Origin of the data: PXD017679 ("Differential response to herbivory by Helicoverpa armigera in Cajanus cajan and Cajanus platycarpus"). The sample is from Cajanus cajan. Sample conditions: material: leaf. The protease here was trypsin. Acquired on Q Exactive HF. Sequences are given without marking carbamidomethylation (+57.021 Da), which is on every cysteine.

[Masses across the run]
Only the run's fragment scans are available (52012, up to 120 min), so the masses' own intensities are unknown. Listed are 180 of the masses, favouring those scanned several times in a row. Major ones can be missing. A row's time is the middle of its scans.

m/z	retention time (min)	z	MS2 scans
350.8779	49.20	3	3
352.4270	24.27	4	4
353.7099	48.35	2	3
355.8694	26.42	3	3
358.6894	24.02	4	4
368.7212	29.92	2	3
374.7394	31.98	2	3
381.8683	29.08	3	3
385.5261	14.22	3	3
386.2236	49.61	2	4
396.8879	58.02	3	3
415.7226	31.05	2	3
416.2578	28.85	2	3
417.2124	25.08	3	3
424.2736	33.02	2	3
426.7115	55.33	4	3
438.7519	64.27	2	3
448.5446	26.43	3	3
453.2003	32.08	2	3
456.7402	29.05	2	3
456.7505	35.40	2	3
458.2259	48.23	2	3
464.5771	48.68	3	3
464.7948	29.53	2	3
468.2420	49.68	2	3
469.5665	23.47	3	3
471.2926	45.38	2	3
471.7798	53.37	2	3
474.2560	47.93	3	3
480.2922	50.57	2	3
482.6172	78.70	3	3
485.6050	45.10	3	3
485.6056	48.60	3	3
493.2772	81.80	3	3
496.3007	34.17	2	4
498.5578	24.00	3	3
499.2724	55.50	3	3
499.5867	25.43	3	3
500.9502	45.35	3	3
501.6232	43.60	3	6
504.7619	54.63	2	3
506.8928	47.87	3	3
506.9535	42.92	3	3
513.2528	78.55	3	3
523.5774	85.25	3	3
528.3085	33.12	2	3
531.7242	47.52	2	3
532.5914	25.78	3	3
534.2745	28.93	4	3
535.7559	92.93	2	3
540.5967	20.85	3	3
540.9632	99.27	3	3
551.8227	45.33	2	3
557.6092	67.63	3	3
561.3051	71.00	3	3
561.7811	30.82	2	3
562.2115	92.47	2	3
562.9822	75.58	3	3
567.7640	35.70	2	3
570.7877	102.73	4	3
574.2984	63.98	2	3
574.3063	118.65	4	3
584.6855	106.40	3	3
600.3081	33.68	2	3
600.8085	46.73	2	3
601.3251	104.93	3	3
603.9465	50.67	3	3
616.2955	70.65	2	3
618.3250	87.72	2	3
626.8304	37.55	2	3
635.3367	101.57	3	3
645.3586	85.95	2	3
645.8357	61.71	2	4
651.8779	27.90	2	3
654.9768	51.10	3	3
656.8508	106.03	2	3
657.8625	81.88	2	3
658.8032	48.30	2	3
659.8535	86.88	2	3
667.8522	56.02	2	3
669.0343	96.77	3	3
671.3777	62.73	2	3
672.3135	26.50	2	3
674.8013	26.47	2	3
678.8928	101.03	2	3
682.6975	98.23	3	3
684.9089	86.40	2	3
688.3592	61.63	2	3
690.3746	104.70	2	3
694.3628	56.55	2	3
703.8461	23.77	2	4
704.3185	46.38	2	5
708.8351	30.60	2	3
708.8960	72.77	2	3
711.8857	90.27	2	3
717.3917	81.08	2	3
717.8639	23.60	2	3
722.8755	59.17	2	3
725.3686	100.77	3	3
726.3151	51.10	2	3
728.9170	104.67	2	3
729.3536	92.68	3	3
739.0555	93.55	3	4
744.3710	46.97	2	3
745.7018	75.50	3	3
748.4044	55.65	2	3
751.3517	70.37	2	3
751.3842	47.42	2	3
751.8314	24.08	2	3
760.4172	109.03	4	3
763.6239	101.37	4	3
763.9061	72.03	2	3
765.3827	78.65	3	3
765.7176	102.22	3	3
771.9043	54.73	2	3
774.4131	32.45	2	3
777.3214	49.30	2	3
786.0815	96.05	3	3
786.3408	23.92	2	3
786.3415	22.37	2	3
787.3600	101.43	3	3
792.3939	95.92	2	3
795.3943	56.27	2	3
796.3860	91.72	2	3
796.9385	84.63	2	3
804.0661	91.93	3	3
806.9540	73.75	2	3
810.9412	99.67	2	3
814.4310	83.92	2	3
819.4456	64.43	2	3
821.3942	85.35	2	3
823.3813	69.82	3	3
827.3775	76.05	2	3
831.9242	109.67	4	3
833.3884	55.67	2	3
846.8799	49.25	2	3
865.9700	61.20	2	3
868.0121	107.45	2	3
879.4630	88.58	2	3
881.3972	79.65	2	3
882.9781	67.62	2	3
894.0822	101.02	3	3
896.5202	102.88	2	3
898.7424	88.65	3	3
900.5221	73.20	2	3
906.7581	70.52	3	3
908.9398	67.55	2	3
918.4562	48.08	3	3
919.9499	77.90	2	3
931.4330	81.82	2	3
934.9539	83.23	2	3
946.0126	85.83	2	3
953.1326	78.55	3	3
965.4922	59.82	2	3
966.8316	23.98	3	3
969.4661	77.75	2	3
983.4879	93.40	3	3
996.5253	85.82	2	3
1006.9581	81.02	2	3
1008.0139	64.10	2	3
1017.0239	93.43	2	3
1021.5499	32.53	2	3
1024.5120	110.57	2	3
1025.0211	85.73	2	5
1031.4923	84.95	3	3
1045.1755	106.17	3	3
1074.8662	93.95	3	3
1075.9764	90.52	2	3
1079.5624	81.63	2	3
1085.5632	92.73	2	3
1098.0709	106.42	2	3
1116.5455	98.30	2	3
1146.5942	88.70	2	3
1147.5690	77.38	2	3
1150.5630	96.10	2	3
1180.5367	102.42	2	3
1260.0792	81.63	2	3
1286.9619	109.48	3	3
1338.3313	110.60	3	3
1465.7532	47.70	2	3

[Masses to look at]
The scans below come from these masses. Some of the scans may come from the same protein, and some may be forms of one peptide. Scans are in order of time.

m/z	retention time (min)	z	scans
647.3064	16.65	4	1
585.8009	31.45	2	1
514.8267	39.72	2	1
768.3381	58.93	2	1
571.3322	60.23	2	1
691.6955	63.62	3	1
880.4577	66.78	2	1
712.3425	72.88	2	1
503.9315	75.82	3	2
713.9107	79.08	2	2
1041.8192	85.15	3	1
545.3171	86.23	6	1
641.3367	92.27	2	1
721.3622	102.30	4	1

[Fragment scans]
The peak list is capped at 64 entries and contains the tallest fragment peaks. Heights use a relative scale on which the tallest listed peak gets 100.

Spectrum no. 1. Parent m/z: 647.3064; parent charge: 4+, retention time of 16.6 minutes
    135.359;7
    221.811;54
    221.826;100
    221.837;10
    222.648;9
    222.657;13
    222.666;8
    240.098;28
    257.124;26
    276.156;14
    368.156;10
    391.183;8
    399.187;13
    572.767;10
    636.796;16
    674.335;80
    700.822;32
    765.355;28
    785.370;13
Proposed sequence: unknown

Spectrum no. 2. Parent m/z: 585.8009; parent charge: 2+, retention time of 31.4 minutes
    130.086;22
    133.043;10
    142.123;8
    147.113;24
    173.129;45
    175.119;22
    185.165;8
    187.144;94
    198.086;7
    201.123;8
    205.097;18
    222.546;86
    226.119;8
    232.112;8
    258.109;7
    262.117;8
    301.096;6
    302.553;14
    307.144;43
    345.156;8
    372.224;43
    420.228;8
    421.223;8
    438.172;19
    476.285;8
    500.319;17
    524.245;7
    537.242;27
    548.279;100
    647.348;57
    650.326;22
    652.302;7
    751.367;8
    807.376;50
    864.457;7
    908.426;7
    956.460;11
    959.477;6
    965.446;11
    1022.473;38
Proposed sequence: TIDGHQVICK
Reliability: very high
From: Cleavage stimulation factor 64 kDa subunit (KK1_038269, A0A151RD04)
Ion assignments: y1 = 147.113, y2 = 307.144, y3 = 420.228, y5 = 647.348, y7²⁺ = 421.223, y8 = 956.460, b5 = 524.245, b6 = 652.302, b7 = 751.367, b8 = 864.457, y1-NH3 = 130.086, a2 = 187.144, int. DGHQ = 438.172, Imm-C(cam) = 133.043
Probable second peptide in the scan: FGGTCVGTSQR, charge 2, m/z 585.27; its peaks: y1 = 175.119, b2 = 205.097, b3 = 262.117, y5 = 548.279, y7 = 807.376, y8 = 908.426, y9 = 965.446, y10 = 1022.473

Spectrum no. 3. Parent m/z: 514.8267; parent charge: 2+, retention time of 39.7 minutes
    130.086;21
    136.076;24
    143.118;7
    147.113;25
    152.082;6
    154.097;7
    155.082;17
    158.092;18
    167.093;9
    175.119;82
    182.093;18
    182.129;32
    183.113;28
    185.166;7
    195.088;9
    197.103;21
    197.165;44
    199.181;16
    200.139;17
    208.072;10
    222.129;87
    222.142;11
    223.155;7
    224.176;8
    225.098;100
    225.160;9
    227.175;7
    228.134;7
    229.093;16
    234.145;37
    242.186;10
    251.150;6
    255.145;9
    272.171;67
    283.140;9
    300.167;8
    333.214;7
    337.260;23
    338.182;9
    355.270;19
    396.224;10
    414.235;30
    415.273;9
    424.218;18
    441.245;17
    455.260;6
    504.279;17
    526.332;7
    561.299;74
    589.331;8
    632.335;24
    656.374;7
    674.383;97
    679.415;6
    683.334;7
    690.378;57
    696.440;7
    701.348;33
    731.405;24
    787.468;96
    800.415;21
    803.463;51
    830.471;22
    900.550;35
Proposed sequence: KLILGGNVSK
Reliability: very high
From: Major facilitator superfamily (MFS) profile domain-containing protein (KK1_021358, A0A151UCR6)
Ion assignments: y1 = 147.113, y2 = 234.145, y3 = 333.214, y5 = 504.279, y6 = 561.299, y7 = 674.383, y8 = 787.468, y9 = 900.550, b2 = 242.186, b3 = 355.270, b7 = 696.440, y1-NH3 = 130.086, y7-H2O = 656.374, b2-H2O = 224.176, b2-NH3 = 225.160, b3-H2O = 337.260, b7-NH3 = 679.415, int. LGG = 228.134, int. GGN = 229.093

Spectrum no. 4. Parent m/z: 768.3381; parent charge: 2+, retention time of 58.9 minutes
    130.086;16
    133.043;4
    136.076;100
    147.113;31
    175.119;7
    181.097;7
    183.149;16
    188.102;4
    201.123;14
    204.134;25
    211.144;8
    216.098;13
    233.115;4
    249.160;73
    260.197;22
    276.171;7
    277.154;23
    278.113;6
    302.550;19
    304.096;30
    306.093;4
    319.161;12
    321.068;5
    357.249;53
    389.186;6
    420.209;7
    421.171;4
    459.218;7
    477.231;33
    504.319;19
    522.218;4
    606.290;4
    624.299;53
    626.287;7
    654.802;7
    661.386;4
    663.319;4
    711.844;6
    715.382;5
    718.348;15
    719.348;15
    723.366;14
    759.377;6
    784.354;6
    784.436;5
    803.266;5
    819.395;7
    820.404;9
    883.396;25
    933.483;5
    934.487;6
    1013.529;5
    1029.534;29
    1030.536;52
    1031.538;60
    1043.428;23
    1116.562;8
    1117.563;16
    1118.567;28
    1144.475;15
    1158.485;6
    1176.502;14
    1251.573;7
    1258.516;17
Proposed sequence: LYNTCCVFGTDGK via the M+1 peak
Reliability: very high
From: Omega-amidase NIT2 (KK1_047234, A0A151QPD7)
Ion assignments: y1 = 147.113, y2 = 204.134, y3 = 319.161, y4 = 420.209, y5 = 477.231, y6 = 624.299, y7 = 723.366, y8 = 883.396, y9 = 1043.428, y9²⁺ = 522.218, y10 = 1144.475, y11 = 1258.516, b2 = 277.154, y1-NH3 = 130.086, y5-H2O = 459.218, y6-H2O = 606.290, a2 = 249.160, int. NT-CO = 188.102, int. NT = 216.098, int. YN = 278.113, int. CC = 321.068, int. FGTD = 421.171, Imm-C(cam) = 133.043, Imm-Y = 136.076

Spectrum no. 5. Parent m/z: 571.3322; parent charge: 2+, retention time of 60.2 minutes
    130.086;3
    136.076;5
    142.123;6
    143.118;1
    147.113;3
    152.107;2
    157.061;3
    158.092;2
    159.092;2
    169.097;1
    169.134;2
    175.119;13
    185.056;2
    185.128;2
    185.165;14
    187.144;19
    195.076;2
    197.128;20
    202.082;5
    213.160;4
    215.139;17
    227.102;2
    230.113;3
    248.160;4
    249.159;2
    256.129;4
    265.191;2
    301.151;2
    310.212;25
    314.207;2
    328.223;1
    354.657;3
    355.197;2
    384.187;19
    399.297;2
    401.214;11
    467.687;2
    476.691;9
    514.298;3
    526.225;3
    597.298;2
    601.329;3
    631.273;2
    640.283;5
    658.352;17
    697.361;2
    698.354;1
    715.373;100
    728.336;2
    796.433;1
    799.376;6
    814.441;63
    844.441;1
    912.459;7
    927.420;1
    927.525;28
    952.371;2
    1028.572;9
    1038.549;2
Proposed sequence: ITIVGGSIPER
Reliability: very high
From: Omega-amidase NIT2 (KK1_047234, A0A151QPD7)
Ion assignments: y1 = 175.119, y3 = 401.214, y4 = 514.298, y5 = 601.329, y6 = 658.352, y7 = 715.373, y8 = 814.441, y9 = 927.525, y10 = 1028.572, b2 = 215.139, b3 = 328.223, y1-NH3 = 158.092, y3-NH3 = 384.187, y7-H2O = 697.361, y8-H2O = 796.433, b2-H2O = 197.128, b3-H2O = 310.212, a2 = 187.144, int. IV-CO = 185.165, int. GGS = 202.082, int. IV = 213.160, int. PE = 227.102, int. VGGS = 301.151, int. TIV = 314.207, int. GSIP = 355.197

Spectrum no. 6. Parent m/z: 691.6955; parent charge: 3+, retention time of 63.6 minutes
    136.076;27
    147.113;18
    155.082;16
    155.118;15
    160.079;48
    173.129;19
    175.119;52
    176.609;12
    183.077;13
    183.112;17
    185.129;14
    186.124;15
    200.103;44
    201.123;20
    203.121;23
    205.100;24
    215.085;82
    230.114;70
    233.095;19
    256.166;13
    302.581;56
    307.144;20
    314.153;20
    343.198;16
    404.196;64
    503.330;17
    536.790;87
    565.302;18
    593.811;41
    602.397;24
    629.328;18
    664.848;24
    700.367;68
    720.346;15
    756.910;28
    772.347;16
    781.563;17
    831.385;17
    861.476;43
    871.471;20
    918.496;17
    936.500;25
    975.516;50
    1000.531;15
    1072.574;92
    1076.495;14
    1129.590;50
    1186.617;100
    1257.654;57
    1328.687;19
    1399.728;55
Proposed sequence: MTVTQLAAAGGPGGSGDVSLRK
Reliability: very high
From: Cleavage stimulation factor 64 kDa subunit (KK1_038269, A0A151RD04)
Ion assignments: y1 = 147.113, y4 = 503.330, y5 = 602.397, y8 = 861.476, y9 = 918.496, y10 = 975.516, y11 = 1072.574, y11²⁺ = 536.790, y12 = 1129.590, y12²⁺ = 565.302, y13 = 1186.617, y13²⁺ = 593.811, y14 = 1257.654, y14²⁺ = 629.328, y15 = 1328.687, y15²⁺ = 664.848, y16 = 1399.728, y16²⁺ = 700.367, y17²⁺ = 756.910, b2 = 233.095, b2-H2O = 215.085, b3-H2O = 314.153, a2 = 205.100, int. GP = 155.082, int. TV-CO = 173.129, int. TV-H2O = 183.112, int. LA = 185.129, int. AAG = 200.103, int. TV = 201.123, int. TQ = 230.114, int. LAA = 256.166, int. TQL = 343.198

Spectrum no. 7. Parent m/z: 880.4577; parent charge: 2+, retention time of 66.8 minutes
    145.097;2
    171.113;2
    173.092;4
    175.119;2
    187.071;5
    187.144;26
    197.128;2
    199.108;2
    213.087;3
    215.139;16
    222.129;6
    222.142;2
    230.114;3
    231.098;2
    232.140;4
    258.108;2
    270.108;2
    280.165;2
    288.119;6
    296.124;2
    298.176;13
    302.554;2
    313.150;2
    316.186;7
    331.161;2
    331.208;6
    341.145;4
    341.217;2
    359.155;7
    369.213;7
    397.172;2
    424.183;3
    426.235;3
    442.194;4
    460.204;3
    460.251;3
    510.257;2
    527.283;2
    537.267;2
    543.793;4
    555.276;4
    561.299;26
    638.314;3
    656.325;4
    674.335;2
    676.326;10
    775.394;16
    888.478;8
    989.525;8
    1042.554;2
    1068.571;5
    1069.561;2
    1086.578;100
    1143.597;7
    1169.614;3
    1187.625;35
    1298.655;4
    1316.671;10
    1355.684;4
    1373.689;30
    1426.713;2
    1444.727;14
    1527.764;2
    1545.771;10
Proposed sequence: TLTAGETPTIVDTEVGR
Reliability: very high
From: Omega-amidase NIT2 (KK1_047234, A0A151QPD7)
Ion assignments: y1 = 175.119, y2 = 232.140, y3 = 331.208, y4 = 460.251, y5 = 561.299, y6 = 676.326, y7 = 775.394, y8 = 888.478, y9 = 989.525, y10 = 1086.578, y10²⁺ = 543.793, y11 = 1187.625, y12 = 1316.671, y13 = 1373.689, y14 = 1444.727, y15 = 1545.771, b2 = 215.139, b3 = 316.186, b7 = 674.335, y10-H2O = 1068.571, y10-NH3 = 1069.561, y11-H2O = 1169.614, y12-H2O = 1298.655, y13-H2O = 1355.684, y14-H2O = 1426.713, y15-H2O = 1527.764, b2-H2O = 197.128, b3-H2O = 298.176, b4-H2O = 369.213, b5-H2O = 426.235, b6-H2O = 555.276, b7-H2O = 656.325, a2 = 187.144, int. TA-CO = 145.097, int. TP-CO = 171.113, int. TA = 173.092, int. GE = 187.071, int. TP = 199.108, int. ET-H2O = 213.087, int. TAG = 230.114, int. ET = 231.098, int. AGE = 258.108, int. GET-H2O = 270.108, int. GET = 288.119, int. TAGE = 359.155

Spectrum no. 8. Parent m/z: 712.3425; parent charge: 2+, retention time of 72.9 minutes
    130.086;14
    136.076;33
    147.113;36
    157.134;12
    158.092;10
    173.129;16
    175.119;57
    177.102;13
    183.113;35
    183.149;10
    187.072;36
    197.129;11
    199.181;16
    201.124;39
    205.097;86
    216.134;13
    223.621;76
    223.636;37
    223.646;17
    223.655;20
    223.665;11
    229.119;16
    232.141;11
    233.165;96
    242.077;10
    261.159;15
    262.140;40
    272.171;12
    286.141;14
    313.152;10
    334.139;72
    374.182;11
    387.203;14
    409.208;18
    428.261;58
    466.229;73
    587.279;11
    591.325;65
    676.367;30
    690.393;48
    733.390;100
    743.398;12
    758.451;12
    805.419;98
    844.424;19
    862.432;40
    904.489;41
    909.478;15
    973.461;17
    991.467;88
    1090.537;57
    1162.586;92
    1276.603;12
Proposed sequence: FGEVEEGPLGFDK
Reliability: very high
From: Cleavage stimulation factor 64 kDa subunit (KK1_038269, A0A151RD04)
Ion assignments: y1 = 147.113, y2 = 262.140, y3 = 409.208, y4 = 466.229, y6 = 676.367, y7 = 733.390, y8 = 862.432, y9 = 991.467, y10 = 1090.537, y12 = 1276.603, b2 = 205.097, b3 = 334.139, y1-NH3 = 130.086, y8-H2O = 844.424, y9-H2O = 973.461, a2 = 177.102, int. GEV = 286.141
Probable second peptide in the scan: FLGNSVDVYPVGR, charge 2, m/z 711.87; its peaks: y1 = 175.119, y2 = 232.141, b2 = 261.159, y4 = 428.261, y5 = 591.325, y6 = 690.393, y7 = 805.419, y8 = 904.489, y11 = 1162.586

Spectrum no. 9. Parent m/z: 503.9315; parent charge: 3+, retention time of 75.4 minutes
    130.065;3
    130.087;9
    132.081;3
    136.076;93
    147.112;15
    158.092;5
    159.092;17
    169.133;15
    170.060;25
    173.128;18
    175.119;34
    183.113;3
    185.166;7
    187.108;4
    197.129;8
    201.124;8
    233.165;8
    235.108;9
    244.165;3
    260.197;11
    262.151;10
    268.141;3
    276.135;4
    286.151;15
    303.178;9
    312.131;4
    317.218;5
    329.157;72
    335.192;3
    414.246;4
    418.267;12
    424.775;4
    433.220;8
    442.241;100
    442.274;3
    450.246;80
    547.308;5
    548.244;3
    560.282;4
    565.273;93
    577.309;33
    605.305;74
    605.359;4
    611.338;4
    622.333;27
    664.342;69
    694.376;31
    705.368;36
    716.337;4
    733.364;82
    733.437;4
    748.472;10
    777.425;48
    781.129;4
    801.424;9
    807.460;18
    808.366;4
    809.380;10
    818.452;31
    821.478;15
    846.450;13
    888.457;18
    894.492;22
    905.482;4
Proposed sequence: RGDLYQLVDFQR
Reliability: very high
From: Omega-amidase NIT2 (KK1_047234, A0A151QPD7)
Ion assignments: y1 = 175.119, y2 = 303.178, y3 = 450.246, y4 = 565.273, y5 = 664.342, y6 = 777.425, y7 = 905.482, b3 = 329.157, b4 = 442.241, b5 = 605.305, b6 = 733.364, b7 = 846.450, y1-NH3 = 158.092, y2-NH3 = 286.151, y3-NH3 = 433.220, y4-NH3 = 548.244, y7-NH3 = 888.457, b3-NH3 = 312.131, b6-NH3 = 716.337, a4 = 414.246, a5 = 577.309, a6 = 705.368, a7 = 818.452, int. FQ = 276.135, Imm-Y = 136.076
Probable second peptide in the scan: LSIFETGIK, charge 2, m/z 504.29; its peaks: y1 = 147.112, b2 = 201.124, y2 = 260.197, y3 = 317.218, y4 = 418.267, y5 = 547.308, y6 = 694.376, y7 = 807.460, y8 = 894.492

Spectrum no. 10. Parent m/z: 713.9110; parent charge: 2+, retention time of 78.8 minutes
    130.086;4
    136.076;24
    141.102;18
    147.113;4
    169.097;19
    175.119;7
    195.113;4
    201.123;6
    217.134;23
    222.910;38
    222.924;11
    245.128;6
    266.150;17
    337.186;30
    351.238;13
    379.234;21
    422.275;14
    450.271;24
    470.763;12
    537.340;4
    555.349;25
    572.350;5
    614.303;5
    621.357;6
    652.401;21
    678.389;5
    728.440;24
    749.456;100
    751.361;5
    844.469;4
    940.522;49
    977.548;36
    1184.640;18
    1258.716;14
Proposed sequence: APPAIPMPPPPLTK
Reliability: very high
From: Omega-amidase NIT2 (KK1_047234, A0A151QPD7)
Ion assignments: y1 = 147.113, y5 = 555.349, y6 = 652.401, y7 = 749.456, y9 = 977.548, y12 = 1258.716, y13²⁺ = 678.389, b2 = 169.097, b3 = 266.150, b4 = 337.186, b5 = 450.271, y1-NH3 = 130.086, y5-H2O = 537.340, y12-NH3²⁺ = 621.357, a2 = 141.102, a5 = 422.275, int. PP = 195.113, int. PPAI = 379.234

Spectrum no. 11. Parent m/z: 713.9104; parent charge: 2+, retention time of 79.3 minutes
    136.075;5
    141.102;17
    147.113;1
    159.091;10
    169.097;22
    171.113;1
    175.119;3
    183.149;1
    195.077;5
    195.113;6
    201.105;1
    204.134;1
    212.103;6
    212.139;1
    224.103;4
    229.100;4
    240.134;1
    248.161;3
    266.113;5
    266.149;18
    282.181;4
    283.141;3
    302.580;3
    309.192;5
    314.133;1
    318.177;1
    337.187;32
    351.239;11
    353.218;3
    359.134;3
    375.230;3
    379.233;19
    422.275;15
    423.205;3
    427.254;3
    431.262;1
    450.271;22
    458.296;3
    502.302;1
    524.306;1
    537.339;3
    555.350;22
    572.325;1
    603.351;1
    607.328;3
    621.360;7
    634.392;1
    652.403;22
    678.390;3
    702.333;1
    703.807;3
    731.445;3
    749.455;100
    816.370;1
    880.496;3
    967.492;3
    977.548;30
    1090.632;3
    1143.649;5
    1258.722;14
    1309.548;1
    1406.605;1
Same precursor as scan 10. Recurring here: that scan's b5, y1, y5, y6, y7, y9, y12 and y13²⁺.
Proposed sequence: APPAIPMPPPPLTK
Reliability: very high
From: Omega-amidase NIT2 (KK1_047234, A0A151QPD7)
Ion assignments: y1 = 147.113, y2 = 248.161, y4 = 458.296, y5 = 555.350, y6 = 652.403, y7 = 749.455, y7²⁺ = 375.230, y8 = 880.496, y9 = 977.548, y10 = 1090.632, y12 = 1258.722, y13²⁺ = 678.390, b2 = 169.097, b3 = 266.149, b4 = 337.187, b5 = 450.271, y5-H2O = 537.339, y6-H2O = 634.392, y7-H2O = 731.445, y11-H2O = 1143.649, a2 = 141.102, a4 = 309.192, a5 = 422.275, int. PP = 195.113, int. PM-CO = 201.105, int. PM = 229.100, int. PAI = 282.181, int. PPAI = 379.233, int. PMPP = 423.205, int. PPPPL = 502.302, int. PPPPLT = 603.351, int. PPAIPM = 607.328

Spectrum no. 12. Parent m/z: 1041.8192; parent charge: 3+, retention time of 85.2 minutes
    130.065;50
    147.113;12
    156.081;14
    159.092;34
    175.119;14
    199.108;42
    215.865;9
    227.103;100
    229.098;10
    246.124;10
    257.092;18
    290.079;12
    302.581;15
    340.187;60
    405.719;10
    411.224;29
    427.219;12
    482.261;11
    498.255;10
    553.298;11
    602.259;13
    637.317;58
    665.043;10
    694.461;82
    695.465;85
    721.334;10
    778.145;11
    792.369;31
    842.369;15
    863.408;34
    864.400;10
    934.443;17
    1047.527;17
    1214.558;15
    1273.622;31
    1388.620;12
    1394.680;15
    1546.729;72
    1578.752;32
Proposed sequence: no reliable match

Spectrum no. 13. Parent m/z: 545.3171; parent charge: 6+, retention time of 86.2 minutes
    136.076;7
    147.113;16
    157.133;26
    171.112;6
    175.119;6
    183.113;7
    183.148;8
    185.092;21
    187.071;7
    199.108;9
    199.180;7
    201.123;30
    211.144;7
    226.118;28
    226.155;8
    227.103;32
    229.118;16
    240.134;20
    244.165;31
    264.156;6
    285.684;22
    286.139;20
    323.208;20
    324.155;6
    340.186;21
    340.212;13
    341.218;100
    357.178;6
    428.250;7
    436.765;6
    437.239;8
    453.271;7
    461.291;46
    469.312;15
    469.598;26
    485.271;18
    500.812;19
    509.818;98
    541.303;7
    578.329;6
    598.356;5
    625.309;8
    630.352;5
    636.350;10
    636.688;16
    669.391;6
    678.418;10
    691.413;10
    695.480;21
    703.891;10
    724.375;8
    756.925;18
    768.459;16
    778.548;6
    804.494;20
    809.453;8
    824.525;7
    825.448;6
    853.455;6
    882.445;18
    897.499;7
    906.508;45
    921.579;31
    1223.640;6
Proposed sequence: unidentified
A peptide near this m/z would explain some peaks: ALKDGIAVEKPIYNHVTGLLDPPELIKPPK, charge 6, m/z 545.15; its peaks: y1 = 147.113, y2 = 244.165, y3 = 341.218, b4 = 428.250, y4 = 469.312, b5 = 485.271, b6 = 598.356, b7 = 669.391, y6 = 695.480, b8 = 768.459, y7 = 824.525, b9 = 897.499, y8 = 921.579

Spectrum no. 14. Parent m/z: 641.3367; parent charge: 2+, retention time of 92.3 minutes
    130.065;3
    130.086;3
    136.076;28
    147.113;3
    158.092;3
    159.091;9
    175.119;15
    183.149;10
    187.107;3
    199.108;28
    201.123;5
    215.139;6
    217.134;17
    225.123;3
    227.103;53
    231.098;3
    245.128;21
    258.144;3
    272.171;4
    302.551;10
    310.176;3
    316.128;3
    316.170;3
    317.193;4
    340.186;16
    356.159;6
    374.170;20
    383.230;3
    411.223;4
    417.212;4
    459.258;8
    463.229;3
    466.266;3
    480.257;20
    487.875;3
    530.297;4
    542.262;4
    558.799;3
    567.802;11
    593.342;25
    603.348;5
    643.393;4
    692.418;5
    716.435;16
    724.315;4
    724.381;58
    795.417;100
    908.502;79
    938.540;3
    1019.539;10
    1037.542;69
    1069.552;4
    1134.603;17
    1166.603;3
Proposed sequence: FPELAMIYAAR
Reliability: very high
From: Omega-amidase NIT2 (KK1_047234, A0A151QPD7)
Ion assignments: y1 = 175.119, y3 = 317.193, y4 = 480.257, y5 = 593.342, y6 = 724.381, y7 = 795.417, y8 = 908.502, y9 = 1037.542, y10 = 1134.603, y10²⁺ = 567.802, b2 = 245.128, b3 = 374.170, y1-NH3 = 158.092, y4-NH3 = 463.229, y9-H2O = 1019.539, y10-H2O²⁺ = 558.799, b3-H2O = 356.159, a2 = 217.134, int. PE-CO = 199.108, int. PE = 227.103, int. LAM = 316.170, int. PEL = 340.186, int. PELA = 411.223, int. PELAM = 542.262, Imm-Y = 136.076

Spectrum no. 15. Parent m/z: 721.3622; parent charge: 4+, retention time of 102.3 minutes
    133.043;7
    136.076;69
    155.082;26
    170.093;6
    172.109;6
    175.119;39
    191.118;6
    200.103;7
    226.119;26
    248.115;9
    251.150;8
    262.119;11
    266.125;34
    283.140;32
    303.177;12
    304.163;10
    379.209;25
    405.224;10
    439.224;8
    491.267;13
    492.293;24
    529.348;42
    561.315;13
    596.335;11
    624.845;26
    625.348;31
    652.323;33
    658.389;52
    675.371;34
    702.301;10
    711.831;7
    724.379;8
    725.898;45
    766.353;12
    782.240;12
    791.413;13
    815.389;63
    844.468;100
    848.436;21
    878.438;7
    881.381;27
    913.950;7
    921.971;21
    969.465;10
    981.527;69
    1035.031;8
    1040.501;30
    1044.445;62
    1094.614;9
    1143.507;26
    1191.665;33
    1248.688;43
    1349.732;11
Proposed sequence: GAHLLCYPGAFNMTTGPLHWELLQR
Reliability: very high
From: Omega-amidase NIT2 (KK1_047234, A0A151QPD7)
Ion assignments: y1 = 175.119, y2 = 303.177, y4 = 529.348, y5 = 658.389, y6 = 844.468, y7 = 981.527, y7²⁺ = 491.267, y8 = 1094.614, y9 = 1191.665, y9²⁺ = 596.335, y10 = 1248.688, y10²⁺ = 624.845, y11 = 1349.732, y11²⁺ = 675.371, y12²⁺ = 725.898, y13²⁺ = 791.413, y14²⁺ = 848.436, y15²⁺ = 921.971, b3 = 266.125, b4 = 379.209, b5 = 492.293, b6 = 652.323, b7 = 815.389, b9 = 969.465, b10 = 1040.501, b3-H2O = 248.115, int. PG = 155.082, int. PGA = 226.119, int. HL = 251.150, int. FN = 262.119, int. GPLH = 405.224, Imm-C(cam) = 133.043, Imm-Y = 136.076, y10²⁺+i = 625.348

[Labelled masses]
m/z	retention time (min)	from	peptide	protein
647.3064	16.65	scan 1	unknown	-
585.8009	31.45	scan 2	TIDGHQVICK	Cleavage stimulation factor 64 kDa subunit (A0A151RD04)
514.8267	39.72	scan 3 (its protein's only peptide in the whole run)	KLILGGNVSK	Major facilitator superfamily (MFS) profile domain-containing protein (A0A151UCR6) (rests on one peptide)
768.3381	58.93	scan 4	LYNTCCVFGTDGK via the M+1 peak	Omega-amidase NIT2 (A0A151QPD7)
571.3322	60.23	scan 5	ITIVGGSIPER	Omega-amidase NIT2 (A0A151QPD7)
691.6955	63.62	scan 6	MTVTQLAAAGGPGGSGDVSLRK	Cleavage stimulation factor 64 kDa subunit (A0A151RD04)
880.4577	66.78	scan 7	TLTAGETPTIVDTEVGR	Omega-amidase NIT2 (A0A151QPD7)
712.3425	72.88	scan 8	FGEVEEGPLGFDK	Cleavage stimulation factor 64 kDa subunit (A0A151RD04)
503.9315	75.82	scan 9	RGDLYQLVDFQR	Omega-amidase NIT2 (A0A151QPD7)
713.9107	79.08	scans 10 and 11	APPAIPMPPPPLTK	Omega-amidase NIT2 (A0A151QPD7)
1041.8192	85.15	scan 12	unknown	-
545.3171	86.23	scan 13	unknown	-
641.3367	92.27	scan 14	FPELAMIYAAR	Omega-amidase NIT2 (A0A151QPD7)
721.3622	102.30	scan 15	GAHLLCYPGAFNMTTGPLHWELLQR	Omega-amidase NIT2 (A0A151QPD7)

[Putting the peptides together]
- Scans 2, 6 and 8: 3 peptides of Cleavage stimulation factor 64 kDa subunit (KK1_038269, A0A151RD04). These scans cover residues 1-22, 44-56 and 85-94 of its 236 residues.
- Scans 4, 5, 7, 9, 10, 11, 14 and 15: 7 peptides of Omega-amidase NIT2 (KK1_047234, A0A151QPD7). These scans cover residues 57-70, 113-123, 128-140, 166-182, 193-228 and 300-311 of its 315 residues.